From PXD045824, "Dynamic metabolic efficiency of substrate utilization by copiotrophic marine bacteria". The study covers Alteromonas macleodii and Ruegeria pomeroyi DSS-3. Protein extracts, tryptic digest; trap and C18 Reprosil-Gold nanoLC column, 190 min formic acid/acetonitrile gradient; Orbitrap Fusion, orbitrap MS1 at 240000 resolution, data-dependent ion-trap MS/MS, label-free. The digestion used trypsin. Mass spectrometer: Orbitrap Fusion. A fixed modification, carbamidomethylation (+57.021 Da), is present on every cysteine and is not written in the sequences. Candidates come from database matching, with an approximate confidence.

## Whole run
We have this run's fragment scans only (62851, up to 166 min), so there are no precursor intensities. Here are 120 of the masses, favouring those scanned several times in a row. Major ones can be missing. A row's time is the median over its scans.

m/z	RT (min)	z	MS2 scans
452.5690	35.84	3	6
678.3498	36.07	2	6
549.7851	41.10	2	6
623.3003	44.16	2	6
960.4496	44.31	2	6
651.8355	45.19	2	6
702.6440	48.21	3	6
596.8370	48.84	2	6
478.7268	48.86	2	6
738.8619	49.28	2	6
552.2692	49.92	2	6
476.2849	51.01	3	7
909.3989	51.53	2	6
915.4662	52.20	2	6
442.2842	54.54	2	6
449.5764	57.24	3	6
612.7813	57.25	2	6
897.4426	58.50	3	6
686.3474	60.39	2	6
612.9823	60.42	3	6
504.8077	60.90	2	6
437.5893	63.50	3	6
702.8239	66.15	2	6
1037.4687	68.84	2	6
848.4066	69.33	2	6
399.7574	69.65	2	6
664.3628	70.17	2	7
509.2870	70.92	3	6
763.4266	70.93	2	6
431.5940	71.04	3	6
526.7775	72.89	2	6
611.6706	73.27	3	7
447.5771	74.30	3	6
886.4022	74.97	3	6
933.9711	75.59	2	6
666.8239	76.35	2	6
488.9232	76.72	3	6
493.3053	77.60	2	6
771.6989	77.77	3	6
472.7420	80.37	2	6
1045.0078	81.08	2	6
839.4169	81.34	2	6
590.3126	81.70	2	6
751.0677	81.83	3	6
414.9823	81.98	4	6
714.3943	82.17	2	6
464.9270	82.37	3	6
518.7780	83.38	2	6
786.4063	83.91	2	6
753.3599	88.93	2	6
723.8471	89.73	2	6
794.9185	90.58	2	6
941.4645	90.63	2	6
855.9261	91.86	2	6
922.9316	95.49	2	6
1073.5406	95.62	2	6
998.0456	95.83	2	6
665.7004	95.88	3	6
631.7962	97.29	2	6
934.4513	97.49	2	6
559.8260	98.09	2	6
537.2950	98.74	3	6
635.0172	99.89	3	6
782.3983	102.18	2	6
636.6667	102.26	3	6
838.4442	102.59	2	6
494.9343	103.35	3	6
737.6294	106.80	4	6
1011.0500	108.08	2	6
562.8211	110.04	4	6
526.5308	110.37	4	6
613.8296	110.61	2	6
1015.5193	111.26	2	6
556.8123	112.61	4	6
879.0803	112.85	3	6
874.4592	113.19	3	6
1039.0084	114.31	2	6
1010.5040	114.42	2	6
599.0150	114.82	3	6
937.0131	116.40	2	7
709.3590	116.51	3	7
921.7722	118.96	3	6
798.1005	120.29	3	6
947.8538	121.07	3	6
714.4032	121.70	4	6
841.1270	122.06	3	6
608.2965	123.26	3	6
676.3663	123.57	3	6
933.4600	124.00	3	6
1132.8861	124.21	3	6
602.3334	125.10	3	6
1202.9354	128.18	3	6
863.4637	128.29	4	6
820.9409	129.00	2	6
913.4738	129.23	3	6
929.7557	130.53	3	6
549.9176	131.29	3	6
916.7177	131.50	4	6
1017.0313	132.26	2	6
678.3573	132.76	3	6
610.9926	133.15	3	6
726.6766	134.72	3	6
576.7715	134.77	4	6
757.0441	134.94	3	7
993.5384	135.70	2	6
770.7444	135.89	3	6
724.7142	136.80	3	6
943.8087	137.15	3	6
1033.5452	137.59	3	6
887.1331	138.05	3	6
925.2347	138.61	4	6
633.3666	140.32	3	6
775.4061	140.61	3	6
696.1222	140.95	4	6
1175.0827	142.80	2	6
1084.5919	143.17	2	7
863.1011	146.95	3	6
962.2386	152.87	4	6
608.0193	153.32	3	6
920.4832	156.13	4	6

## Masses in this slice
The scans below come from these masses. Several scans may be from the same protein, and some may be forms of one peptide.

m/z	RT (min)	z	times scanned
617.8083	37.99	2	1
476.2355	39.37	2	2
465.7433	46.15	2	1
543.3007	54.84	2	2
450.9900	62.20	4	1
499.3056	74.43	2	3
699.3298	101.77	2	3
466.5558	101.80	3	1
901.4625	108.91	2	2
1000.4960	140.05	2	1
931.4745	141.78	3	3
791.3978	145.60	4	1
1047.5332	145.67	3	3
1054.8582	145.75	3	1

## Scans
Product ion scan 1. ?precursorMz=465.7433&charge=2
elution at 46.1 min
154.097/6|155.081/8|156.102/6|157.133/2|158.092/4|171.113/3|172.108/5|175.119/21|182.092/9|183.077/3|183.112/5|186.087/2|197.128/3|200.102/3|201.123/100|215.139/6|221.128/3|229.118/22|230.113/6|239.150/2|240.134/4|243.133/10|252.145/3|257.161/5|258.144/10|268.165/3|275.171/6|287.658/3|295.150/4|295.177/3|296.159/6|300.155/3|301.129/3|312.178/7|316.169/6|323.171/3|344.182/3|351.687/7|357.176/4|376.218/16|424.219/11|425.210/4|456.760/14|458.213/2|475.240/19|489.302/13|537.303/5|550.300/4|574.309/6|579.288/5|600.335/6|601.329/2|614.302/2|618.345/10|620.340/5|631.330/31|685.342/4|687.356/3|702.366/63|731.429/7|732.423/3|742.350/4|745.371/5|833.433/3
Peak labels:
a2: 201.123
y6: 702.366
y5: 631.330
b2: 229.118
y1: 175.119
y3: 475.240
y6++: 351.687
y2: 312.178
y5++: 316.169
y4: 574.309
y6-NH3: 685.342
y2-NH3: 295.150
b4: 357.176
y1-NH3: 158.092
b3: 300.155
int YH: 301.129
y4++: 287.658
y3-NH3: 458.213
y5-NH3: 614.302
Best match: DIAGVYHR
Posterior probability: 0.99
Source protein: Histidine--tRNA ligase (hisS, Q5LVN3)
Apparently also in the isolation window: QALEITQK, charge 2, m/z 465.77; its peaks: b2 200.102, y2 275.171, y3 376.218, y4 489.302, y5 618.345, y6 731.429

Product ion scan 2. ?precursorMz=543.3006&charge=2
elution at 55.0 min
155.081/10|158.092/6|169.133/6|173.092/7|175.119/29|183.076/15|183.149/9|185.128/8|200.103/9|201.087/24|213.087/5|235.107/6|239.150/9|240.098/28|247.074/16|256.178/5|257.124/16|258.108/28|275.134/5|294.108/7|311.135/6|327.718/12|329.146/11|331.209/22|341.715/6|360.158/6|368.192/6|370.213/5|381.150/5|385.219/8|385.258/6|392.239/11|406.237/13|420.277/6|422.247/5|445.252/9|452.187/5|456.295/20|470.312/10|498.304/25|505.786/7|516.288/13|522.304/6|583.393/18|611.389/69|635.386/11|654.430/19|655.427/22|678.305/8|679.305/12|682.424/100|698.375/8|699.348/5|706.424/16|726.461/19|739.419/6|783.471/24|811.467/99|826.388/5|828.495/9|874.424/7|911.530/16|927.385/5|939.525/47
Peak labels:
b6: 682.424
b7: 811.467
b5: 611.389
b8: 939.525
y3-NH3: 258.108
b4: 498.304
int AE: 201.087
a7: 783.471
a6: 654.430
a5: 583.393
a8: 911.530
y3-H2O: 257.124
int AE-H2O: 183.076
b7++: 406.237
int AEQ: 329.146
a4: 470.312
int QA: 200.103
b2-NH3: 239.150
b3: 385.219
int LA: 185.128
int AE-CO: 173.092
b9++: 505.786
int AEQ-H2O: 311.135
b6++: 341.715
b3-NH3: 368.192
y3: 275.134
b2: 256.178
Best match: VREILAEQAG
Posterior probability: 0.99
Source protein: Histidine--tRNA ligase (hisS, Q5LVN3)

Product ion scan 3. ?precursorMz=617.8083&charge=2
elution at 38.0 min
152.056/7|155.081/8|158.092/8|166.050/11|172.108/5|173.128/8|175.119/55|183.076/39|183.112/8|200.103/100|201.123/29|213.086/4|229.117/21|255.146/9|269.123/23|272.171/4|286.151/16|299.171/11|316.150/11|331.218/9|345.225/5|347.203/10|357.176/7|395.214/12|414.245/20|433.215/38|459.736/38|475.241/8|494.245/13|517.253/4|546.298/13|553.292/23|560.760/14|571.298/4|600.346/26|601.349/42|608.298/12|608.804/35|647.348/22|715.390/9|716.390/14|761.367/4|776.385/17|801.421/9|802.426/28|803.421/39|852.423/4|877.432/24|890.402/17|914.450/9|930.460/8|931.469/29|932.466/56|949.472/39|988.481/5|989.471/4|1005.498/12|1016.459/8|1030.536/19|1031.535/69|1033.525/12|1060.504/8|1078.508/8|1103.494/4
Peak labels:
y1: 175.119
y8: 949.472
precursor-H2O++: 608.804
y8-H2O: 931.469
b2-NH3: 269.123
y9++: 553.292
b7: 890.402
b2: 286.151
y8++: 475.241
y1-NH3: 158.092
b9: 1060.504
y3: 345.225
y7: 852.423
b8: 989.471
Best match: ERPSQYEVAR
Posterior probability: 0.90
Source protein: Histidine--tRNA ligase (hisS, Q5LVN3)
Apparently also in the isolation window: VEQTETIGSGGR, charge 2, m/z 617.31; its peaks: b2 229.117, b3 357.176, y5 433.215, y6 546.298, y7 647.348, y10 1005.498

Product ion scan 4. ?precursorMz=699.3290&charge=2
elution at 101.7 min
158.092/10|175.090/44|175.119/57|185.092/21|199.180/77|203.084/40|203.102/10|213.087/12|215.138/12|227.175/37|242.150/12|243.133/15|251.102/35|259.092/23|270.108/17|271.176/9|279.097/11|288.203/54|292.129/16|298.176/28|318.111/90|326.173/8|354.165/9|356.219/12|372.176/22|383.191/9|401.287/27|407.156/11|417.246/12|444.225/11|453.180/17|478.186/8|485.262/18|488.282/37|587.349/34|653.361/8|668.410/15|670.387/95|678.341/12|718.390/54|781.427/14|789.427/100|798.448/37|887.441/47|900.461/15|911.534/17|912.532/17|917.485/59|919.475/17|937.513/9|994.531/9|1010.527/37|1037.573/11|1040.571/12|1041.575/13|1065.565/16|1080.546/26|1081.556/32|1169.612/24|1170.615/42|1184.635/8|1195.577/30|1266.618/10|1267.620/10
Peak labels:
y7: 789.427
b3: 318.111
y8: 917.485
y1: 175.119
y2: 288.203
y6: 718.390
a2: 175.090
b2: 203.084
y4: 488.282
int DY-CO: 251.102
y5: 587.349
y9 isotope: 1081.556
y10: 1195.577
y9: 1080.546
int YQ: 292.129
y8-NH3: 900.461
int EL: 243.133
int EL-CO: 215.138
y3: 417.246
int DY: 279.097
int DYQ: 407.156
y1-NH3: 158.092
y11 isotope: 1267.620
y11: 1266.618
y2-NH3: 271.176
Best match: MADYQAMVAELR
Posterior probability: 0.99
Source protein: Histidine--tRNA ligase (hisS, Q5LVN3)
Apparently also in the isolation window: LIEELQPGDLIR, charge 2, m/z 698.40; its peaks: b2 227.175, b3 356.219, y3 401.287, b4 485.262, y6 670.387, y7 798.448, y8 911.534, y9 1040.571, y10 1169.612

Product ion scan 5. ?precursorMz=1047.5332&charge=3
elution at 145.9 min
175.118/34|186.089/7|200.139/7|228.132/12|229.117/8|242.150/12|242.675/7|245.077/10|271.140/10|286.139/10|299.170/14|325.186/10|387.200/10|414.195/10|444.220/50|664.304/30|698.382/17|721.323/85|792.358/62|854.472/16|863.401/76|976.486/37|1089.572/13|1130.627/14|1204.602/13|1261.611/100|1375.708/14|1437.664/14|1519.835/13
Peak labels:
y13: 1261.611
y7: 721.323
y9: 863.401
y8: 792.358
y4: 444.220
y10: 976.486
y1: 175.118
y6: 664.304
b8: 698.382
b10: 854.472
b4: 299.170
y12: 1204.602
y11: 1089.572
int VQ: 228.132
b3: 242.150
int DE: 245.077
int GID: 286.139
int QGID: 414.195
y3: 387.200
int ID: 229.117
int QG: 186.089
int VQ-CO: 200.139
Best match: AAVGASQIGVQGIDELEQIGDLLAAGGYGPDR
Posterior probability: 0.90
Source protein: Histidine--tRNA ligase (hisS, Q5LVN3)

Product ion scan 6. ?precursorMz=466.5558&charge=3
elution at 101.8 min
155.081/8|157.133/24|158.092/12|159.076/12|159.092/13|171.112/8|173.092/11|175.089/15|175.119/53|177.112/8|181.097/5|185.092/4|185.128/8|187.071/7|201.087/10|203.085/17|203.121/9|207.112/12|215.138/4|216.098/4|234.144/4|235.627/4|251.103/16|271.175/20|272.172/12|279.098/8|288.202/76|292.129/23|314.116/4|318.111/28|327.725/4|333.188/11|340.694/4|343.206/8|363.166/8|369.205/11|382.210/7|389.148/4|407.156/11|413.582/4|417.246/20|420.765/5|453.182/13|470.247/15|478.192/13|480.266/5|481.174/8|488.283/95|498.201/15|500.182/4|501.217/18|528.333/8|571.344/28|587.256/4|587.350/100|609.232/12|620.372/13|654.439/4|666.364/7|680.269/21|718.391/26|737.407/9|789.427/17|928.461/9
Same neutral mass as scan 4, at another charge and at about the same time. The peaks in common include that scan's b3, y1, y2, y3, y4, y5, y6 and y7.
Peak labels:
y5: 587.350
y4: 488.283
y2: 288.202
y1: 175.119
b3: 318.111
y6: 718.391
int YQ: 292.129
b6: 680.269
y3: 417.246
y2-NH3: 271.175
b2: 203.085
y7: 789.427
int DY-CO: 251.103
a2: 175.089
int ADYQ: 478.192
a4: 453.182
int AD-CO: 159.076
y1-NH3: 158.092
b5: 609.232
int DYQ: 407.156
int AE-CO: 173.092
int AE: 201.087
b4: 481.174
int YQA: 363.166
int VA: 171.112
int DY: 279.098
int AD: 187.071
Best match: MADYQAMVAELR
Posterior probability: 0.99
Source protein: Histidine--tRNA ligase (hisS, Q5LVN3)

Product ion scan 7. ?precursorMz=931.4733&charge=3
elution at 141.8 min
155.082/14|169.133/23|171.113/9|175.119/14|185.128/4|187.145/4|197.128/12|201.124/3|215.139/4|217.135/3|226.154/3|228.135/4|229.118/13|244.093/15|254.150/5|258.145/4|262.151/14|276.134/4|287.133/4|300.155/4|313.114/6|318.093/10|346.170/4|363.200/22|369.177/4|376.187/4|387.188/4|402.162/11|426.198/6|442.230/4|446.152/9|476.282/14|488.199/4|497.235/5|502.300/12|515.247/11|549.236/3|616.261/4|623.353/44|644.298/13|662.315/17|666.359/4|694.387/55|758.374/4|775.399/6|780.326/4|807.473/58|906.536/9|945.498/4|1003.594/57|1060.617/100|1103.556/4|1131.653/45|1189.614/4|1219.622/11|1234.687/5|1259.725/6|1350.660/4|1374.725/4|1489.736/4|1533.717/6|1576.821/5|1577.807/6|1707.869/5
Peak labels:
y10: 1060.617
y7: 807.473
y9: 1003.594
y6: 694.387
y11: 1131.653
y5: 623.353
int PV-CO: 169.133
y3: 363.200
b7: 662.315
int DQ: 244.093
y4: 476.282
y1: 175.119
int GP: 155.082
y2: 262.151
b2: 229.118
b7-H2O: 644.298
y9++: 502.300
int PV: 197.128
b6: 515.247
int SDD: 318.093
y8: 906.536
int GL: 171.113
int SDDQ: 446.152
b8: 775.399
y12: 1259.725
b16: 1533.717
b5-H2O: 426.198
int GPV: 254.150
b6-H2O: 497.235
b3: 300.155
y13: 1374.725
int GAF: 276.134
int ASGA: 287.133
int FID: 376.187
int LT: 215.139
y3-NH3: 346.170
b4-H2O: 369.177
b4: 387.188
int LT-CO: 187.145
int GLS: 258.145
int LA: 185.128
a2: 201.124
Best match: LDASGAFIDGVGLSDDQAGPVLAFLTSR
Posterior probability: 0.99
Source protein: Histidine--tRNA ligase (hisS, Q5LVN3)

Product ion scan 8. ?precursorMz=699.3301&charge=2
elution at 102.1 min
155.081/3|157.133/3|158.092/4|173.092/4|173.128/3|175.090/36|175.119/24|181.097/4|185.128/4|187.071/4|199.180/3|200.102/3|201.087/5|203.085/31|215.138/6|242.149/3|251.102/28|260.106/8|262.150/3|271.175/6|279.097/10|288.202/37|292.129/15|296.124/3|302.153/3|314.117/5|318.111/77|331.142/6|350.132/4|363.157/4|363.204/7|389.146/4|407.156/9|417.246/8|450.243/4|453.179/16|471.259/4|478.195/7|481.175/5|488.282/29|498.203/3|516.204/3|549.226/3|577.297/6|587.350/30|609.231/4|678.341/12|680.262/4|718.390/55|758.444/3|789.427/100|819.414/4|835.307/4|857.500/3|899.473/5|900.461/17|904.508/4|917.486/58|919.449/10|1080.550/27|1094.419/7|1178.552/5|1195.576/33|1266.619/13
The same neutral mass as scan 6, at another charge and at about the same time. The peaks in common include scan 6's b5, y1, y2, y3, y4, y5, y6 and y7.
Peak labels:
y7: 789.427
b3: 318.111
y8: 917.486
y6: 718.390
y2: 288.202
a2: 175.090
y10: 1195.576
b2: 203.085
y5: 587.350
y4: 488.282
int DY-CO: 251.102
y9: 1080.550
y1: 175.119
y8-NH3: 900.461
a4: 453.179
int YQ: 292.129
y11: 1266.619
int DY: 279.097
int DYQ: 407.156
y3: 417.246
int ADYQ: 478.195
y2-NH3: 271.175
int QAM: 331.142
b4: 481.175
int AE: 201.087
y8-H2O: 899.473
y10-NH3: 1178.552
int AE-CO: 173.092
y8-H2O++: 450.243
y1-NH3: 158.092
b5: 609.231
y4-NH3: 471.259
int AD: 187.071
int ADY: 350.132
int AMV: 302.153
int QA: 200.102
Best match: MADYQAMVAELR
Posterior probability: 0.99
Source protein: Histidine--tRNA ligase (hisS, Q5LVN3)

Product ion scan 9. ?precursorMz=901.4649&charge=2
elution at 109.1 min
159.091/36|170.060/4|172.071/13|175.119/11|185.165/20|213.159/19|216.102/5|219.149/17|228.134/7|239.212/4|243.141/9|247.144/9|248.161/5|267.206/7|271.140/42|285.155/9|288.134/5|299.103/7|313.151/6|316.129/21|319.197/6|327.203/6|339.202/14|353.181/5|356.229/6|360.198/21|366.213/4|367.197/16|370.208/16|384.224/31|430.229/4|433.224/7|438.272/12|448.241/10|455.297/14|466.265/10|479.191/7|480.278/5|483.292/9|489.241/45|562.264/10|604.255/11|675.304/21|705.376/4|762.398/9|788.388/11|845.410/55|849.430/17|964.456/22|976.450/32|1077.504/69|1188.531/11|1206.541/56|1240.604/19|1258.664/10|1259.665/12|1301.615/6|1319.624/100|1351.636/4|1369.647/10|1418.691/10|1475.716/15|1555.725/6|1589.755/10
Peak labels:
y12: 1319.624
y10: 1077.504
y11: 1206.541
y8: 845.410
y4: 489.241
int NGV: 271.140
y9: 976.450
b4: 384.224
y6: 675.304
y3: 360.198
a2: 185.165
b2: 213.159
b4-NH3: 367.197
y14: 1475.716
a5: 455.297
int NG: 172.071
y7: 788.388
y11-H2O: 1188.531
y1: 175.119
y15: 1589.755
b5-NH3: 466.265
y13: 1418.691
int LNG: 285.155
b5: 483.292
int LN: 228.134
b3: 327.203
a4: 356.229
y12-H2O: 1301.615
b4-H2O: 366.213
Best match: VLNGVLETMGLADEGQR
Posterior probability: 0.90
Source protein: Histidine--tRNA ligase (hisS, Q5LVN3)

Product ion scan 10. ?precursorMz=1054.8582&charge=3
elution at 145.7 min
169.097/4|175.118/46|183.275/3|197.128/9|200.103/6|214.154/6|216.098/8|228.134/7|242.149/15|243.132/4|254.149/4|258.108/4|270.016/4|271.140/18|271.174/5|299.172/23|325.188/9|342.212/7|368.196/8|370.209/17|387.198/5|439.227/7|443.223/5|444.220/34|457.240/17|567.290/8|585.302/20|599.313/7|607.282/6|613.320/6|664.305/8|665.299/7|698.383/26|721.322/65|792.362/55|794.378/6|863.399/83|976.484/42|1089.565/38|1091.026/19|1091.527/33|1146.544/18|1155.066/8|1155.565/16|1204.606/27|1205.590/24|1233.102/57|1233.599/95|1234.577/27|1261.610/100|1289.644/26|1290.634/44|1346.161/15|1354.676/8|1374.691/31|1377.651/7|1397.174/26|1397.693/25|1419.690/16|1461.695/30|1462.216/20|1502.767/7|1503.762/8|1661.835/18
Against scan 5, this peptide measures about 21.97 Da heavier. Shared peaks include scan 5's y6, y7, y8, y9, y10, y11, y12 and y13.
Peak labels:
y13: 1261.610
y24++ isotope: 1233.599
y9: 863.399
y7: 721.322
y24++: 1233.102
y8: 792.362
y1: 175.118
y10: 976.484
y11: 1089.565
y4: 444.220
y21++ isotope: 1091.527
y14: 1374.691
y12: 1204.606
b8: 698.383
y27++: 1397.174
b14: 1289.644
b4: 299.172
b7: 585.302
y21++: 1091.026
y22-NH3++: 1146.544
b6: 457.240
b5: 370.209
y22++ isotope: 1155.565
b3: 242.149
y6: 664.305
b7-H2O: 567.290
y15 isotope: 1503.762
y22++: 1155.066
int SQ: 216.098
y15: 1502.767
a5: 342.212
b6-H2O: 439.227
int VQ: 228.134
a3: 214.154
y5: 607.282
int AAG: 200.103
a4: 271.174
y3: 387.198
int EQ: 258.108
int EL: 243.132
Best match: AAVGASQIGVQGIDELEQIGDLLAAGGYGPDR + a sodium ion in place of a proton (+21.982 Da) (site open)
Posterior probability: 0.90
Source protein: Histidine--tRNA ligase (hisS, Q5LVN3)

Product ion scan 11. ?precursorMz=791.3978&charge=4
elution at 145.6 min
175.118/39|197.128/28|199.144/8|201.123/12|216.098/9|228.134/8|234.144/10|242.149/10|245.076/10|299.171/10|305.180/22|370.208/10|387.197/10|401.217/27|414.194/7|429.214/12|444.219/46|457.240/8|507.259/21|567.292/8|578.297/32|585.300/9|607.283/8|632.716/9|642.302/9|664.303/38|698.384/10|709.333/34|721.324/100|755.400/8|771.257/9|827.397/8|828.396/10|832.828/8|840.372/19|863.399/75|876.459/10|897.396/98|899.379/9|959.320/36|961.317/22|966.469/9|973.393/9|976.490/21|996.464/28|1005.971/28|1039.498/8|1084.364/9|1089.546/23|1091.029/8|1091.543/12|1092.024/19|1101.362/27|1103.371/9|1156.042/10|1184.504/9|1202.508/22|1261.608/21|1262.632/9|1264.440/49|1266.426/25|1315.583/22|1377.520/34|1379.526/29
Same neutral mass as scan 10, in a different charge state and at about the same time. A modification may sit on another residue here, which would move the fragments between the two sites. The peaks in common include that scan's y4, y5, y6, y7, y9, y10, y13 and y21++.
Peak labels:
y7: 721.324
y9: 863.399
y4: 444.219
y1: 175.118
y6: 664.303
y19++: 1005.971
y13: 1261.608
y10: 976.490
y3: 387.197
b5: 370.208
b3: 242.149
b4: 299.171
b8: 698.384
b7: 585.300
int GAS: 216.098
y21++: 1091.029
b9: 755.400
b6: 457.240
b7-H2O: 567.292
y5: 607.283
y16++: 827.397
int AVG: 228.134
int QGID: 414.194
Best match: AAVGASQIGVQGIDELEQIGDLLAAGGYGPDR and a sodium ion in place of a proton (+21.982 Da), position not fixed by the fragments
Posterior probability: 0.90
Source protein: Histidine--tRNA ligase (hisS, Q5LVN3)

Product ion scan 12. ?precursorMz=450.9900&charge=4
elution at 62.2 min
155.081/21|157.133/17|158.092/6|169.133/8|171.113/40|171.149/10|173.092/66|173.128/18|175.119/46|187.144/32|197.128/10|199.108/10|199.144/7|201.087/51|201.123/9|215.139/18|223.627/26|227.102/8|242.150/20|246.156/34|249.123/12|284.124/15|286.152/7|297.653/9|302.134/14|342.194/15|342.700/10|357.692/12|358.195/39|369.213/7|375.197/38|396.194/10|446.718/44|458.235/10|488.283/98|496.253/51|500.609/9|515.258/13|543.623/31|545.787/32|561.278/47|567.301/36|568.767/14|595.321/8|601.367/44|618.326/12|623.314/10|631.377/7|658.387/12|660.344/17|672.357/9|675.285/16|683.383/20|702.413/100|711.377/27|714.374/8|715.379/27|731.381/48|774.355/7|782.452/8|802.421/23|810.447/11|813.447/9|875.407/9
Peak labels:
b2: 173.092
y8++: 496.253
int AE: 201.087
y4: 561.278
y1: 175.119
y7++: 446.718
y15+++: 567.301
y9++: 545.787
y14+++: 543.623
b7: 711.377
y3++: 223.627
b2-H2O: 155.081
a7: 683.383
int VT-CO: 173.128
y5-NH3: 675.285
b3-H2O: 284.124
b3: 302.134
b5: 515.258
b8: 810.447
y6++: 396.194
int VV-CO: 171.149
int PV: 197.128
b4: 458.235
int VT: 201.123
y7-NH3: 875.407
y13+++: 500.609
y12++: 672.357
b6-H2O++: 297.653
int PV-CO: 169.133
y10++: 595.321
a8: 782.452
y6-NH3: 774.355
int VV: 199.144
int ER: 286.152
y1-NH3: 158.092
Best match: TAERGPVVVTVMDRDR
Posterior probability: 0.99
Source protein: Histidine--tRNA ligase (hisS, Q5LVN3)
Apparently also in the isolation window: VAAVWEAR, charge 2, m/z 451.25; its peaks: b2 171.113, b3 242.150, y2 246.156, y3 375.197, y5 660.344, y6 731.381, y7 802.421

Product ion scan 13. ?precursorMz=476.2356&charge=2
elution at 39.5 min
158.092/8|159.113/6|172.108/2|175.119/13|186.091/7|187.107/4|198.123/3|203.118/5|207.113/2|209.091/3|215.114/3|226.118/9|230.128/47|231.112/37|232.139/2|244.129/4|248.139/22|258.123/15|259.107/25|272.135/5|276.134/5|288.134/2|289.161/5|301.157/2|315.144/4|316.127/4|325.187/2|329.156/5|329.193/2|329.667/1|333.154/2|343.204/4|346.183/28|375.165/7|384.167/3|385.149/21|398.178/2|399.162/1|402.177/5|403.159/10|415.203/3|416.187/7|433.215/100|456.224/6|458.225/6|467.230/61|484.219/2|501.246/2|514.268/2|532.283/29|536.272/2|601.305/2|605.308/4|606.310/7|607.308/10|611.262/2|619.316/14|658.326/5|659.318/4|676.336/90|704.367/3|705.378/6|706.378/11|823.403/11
Peak labels:
y5: 433.215
y8: 676.336
precursor-H2O++: 467.230
y6: 532.283
y4: 346.183
b2-NH3: 259.107
a2: 248.139
b2-H2O: 258.123
y7: 619.316
y1: 175.119
y9: 823.403
b4-NH3: 403.159
int GSV-H2O: 226.118
y1-NH3: 158.092
y5-NH3: 416.187
int SV-CO: 159.113
y4-NH3: 329.156
y3-NH3: 272.135
b4-H2O: 402.177
y8-H2O: 658.326
b2: 276.134
y3: 289.161
int SV: 187.107
b3-NH3: 316.127
int GSV: 244.129
b3-H2O: 315.144
y2-NH3: 215.114
y5-H2O: 415.203
y7-H2O++: 301.157
y2: 232.139
y7-H2O: 601.305
b3: 333.154
b5-H2O: 501.246
y6-H2O: 514.268
y8-H2O++: 329.667
Best match: QFGSVSGGGR
Posterior probability: 0.99
Source protein: Histidine--tRNA ligase (hisS, Q5LVN3)

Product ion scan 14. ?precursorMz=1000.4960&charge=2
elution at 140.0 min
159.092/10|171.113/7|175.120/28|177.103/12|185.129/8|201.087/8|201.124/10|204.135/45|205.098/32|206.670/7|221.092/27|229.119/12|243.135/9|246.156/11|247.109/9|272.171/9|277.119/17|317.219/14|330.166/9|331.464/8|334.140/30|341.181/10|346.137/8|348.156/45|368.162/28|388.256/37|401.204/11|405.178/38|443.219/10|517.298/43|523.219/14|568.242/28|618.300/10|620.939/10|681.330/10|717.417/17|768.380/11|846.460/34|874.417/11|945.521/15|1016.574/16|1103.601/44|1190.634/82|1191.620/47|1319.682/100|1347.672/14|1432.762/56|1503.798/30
Peak labels:
y13: 1319.682
y12: 1190.634
y14: 1432.762
int FEA: 348.156
y2: 204.135
y11: 1103.601
y5: 517.298
int GFEA: 405.178
y4: 388.256
y8: 846.460
int GF: 205.098
y15: 1503.798
int GFE: 334.140
b5: 568.242
b3: 368.162
b2: 221.092
y7: 717.417
int FE: 277.119
y10: 1016.574
y9: 945.521
y3: 317.219
int VE: 229.119
int GF-CO: 177.103
int ALES: 401.204
b6: 681.330
int TV: 201.124
int EALE: 443.219
int LE: 243.135
int LES: 330.166
int AL: 185.129
int EA: 201.087
int AV: 171.113
Best match: YGFEALESSAVETVEALGK
Posterior probability: 0.99
Source protein: Histidine--tRNA ligase (hisS, Q5LVN3)

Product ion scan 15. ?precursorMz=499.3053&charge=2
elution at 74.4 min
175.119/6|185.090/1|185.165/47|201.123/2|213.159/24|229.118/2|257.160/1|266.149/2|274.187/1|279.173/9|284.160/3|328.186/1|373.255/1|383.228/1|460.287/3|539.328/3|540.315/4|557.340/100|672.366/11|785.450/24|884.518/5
Peak labels:
y5: 557.340
a2: 185.165
y7: 785.450
b2: 213.159
y6: 672.366
y5++: 279.173
y1: 175.119
y8: 884.518
y5-NH3: 540.315
y4: 460.287
int PSV: 284.160
y5-H2O: 539.328
int ID: 229.118
int ID-CO: 201.123
int PSV-H2O: 266.149
y2-NH3: 257.160
int VID: 328.186
int PS: 185.090
int PSVV: 383.228
y2: 274.187
y3: 373.255
Best match: IVIDPSVVR
Posterior probability: 0.99
Source protein: Histidine--tRNA ligase (hisS, Q5LVN3)

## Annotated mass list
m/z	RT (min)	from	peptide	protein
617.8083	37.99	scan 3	ERPSQYEVAR	hisS
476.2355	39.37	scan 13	QFGSVSGGGR	hisS
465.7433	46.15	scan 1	DIAGVYHR	hisS
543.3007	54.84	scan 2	VREILAEQAG	hisS
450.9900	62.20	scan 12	TAERGPVVVTVMDRDR	hisS
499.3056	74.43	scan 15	IVIDPSVVR	hisS
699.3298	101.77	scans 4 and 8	MADYQAMVAELR	hisS
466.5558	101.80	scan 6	MADYQAMVAELR	hisS
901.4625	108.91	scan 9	VLNGVLETMGLADEGQR	hisS
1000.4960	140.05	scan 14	YGFEALESSAVETVEALGK	hisS
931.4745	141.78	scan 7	LDASGAFIDGVGLSDDQAGPVLAFLTSR	hisS
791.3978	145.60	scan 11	AAVGASQIGVQGIDELEQIGDLLAAGGYGPDR + a sodium ion in place of a proton (+21.982 Da) (site open)	hisS
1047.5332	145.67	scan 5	AAVGASQIGVQGIDELEQIGDLLAAGGYGPDR	hisS
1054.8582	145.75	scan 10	AAVGASQIGVQGIDELEQIGDLLAAGGYGPDR plus a sodium ion in place of a proton (+21.982 Da), site not determined	hisS

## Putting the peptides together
- Scans 1, 2, 3, 4, 5, 6, 7, 8, 9, 10, 11, 12, 13, 14 and 15: 11 peptides of Histidine--tRNA ligase (hisS, Q5LVN3). These scans cover residues 35-61, 181-197, 224-251, 264-304, 331-340, 377-404, 470-479 and 486-495 of its 495 residues.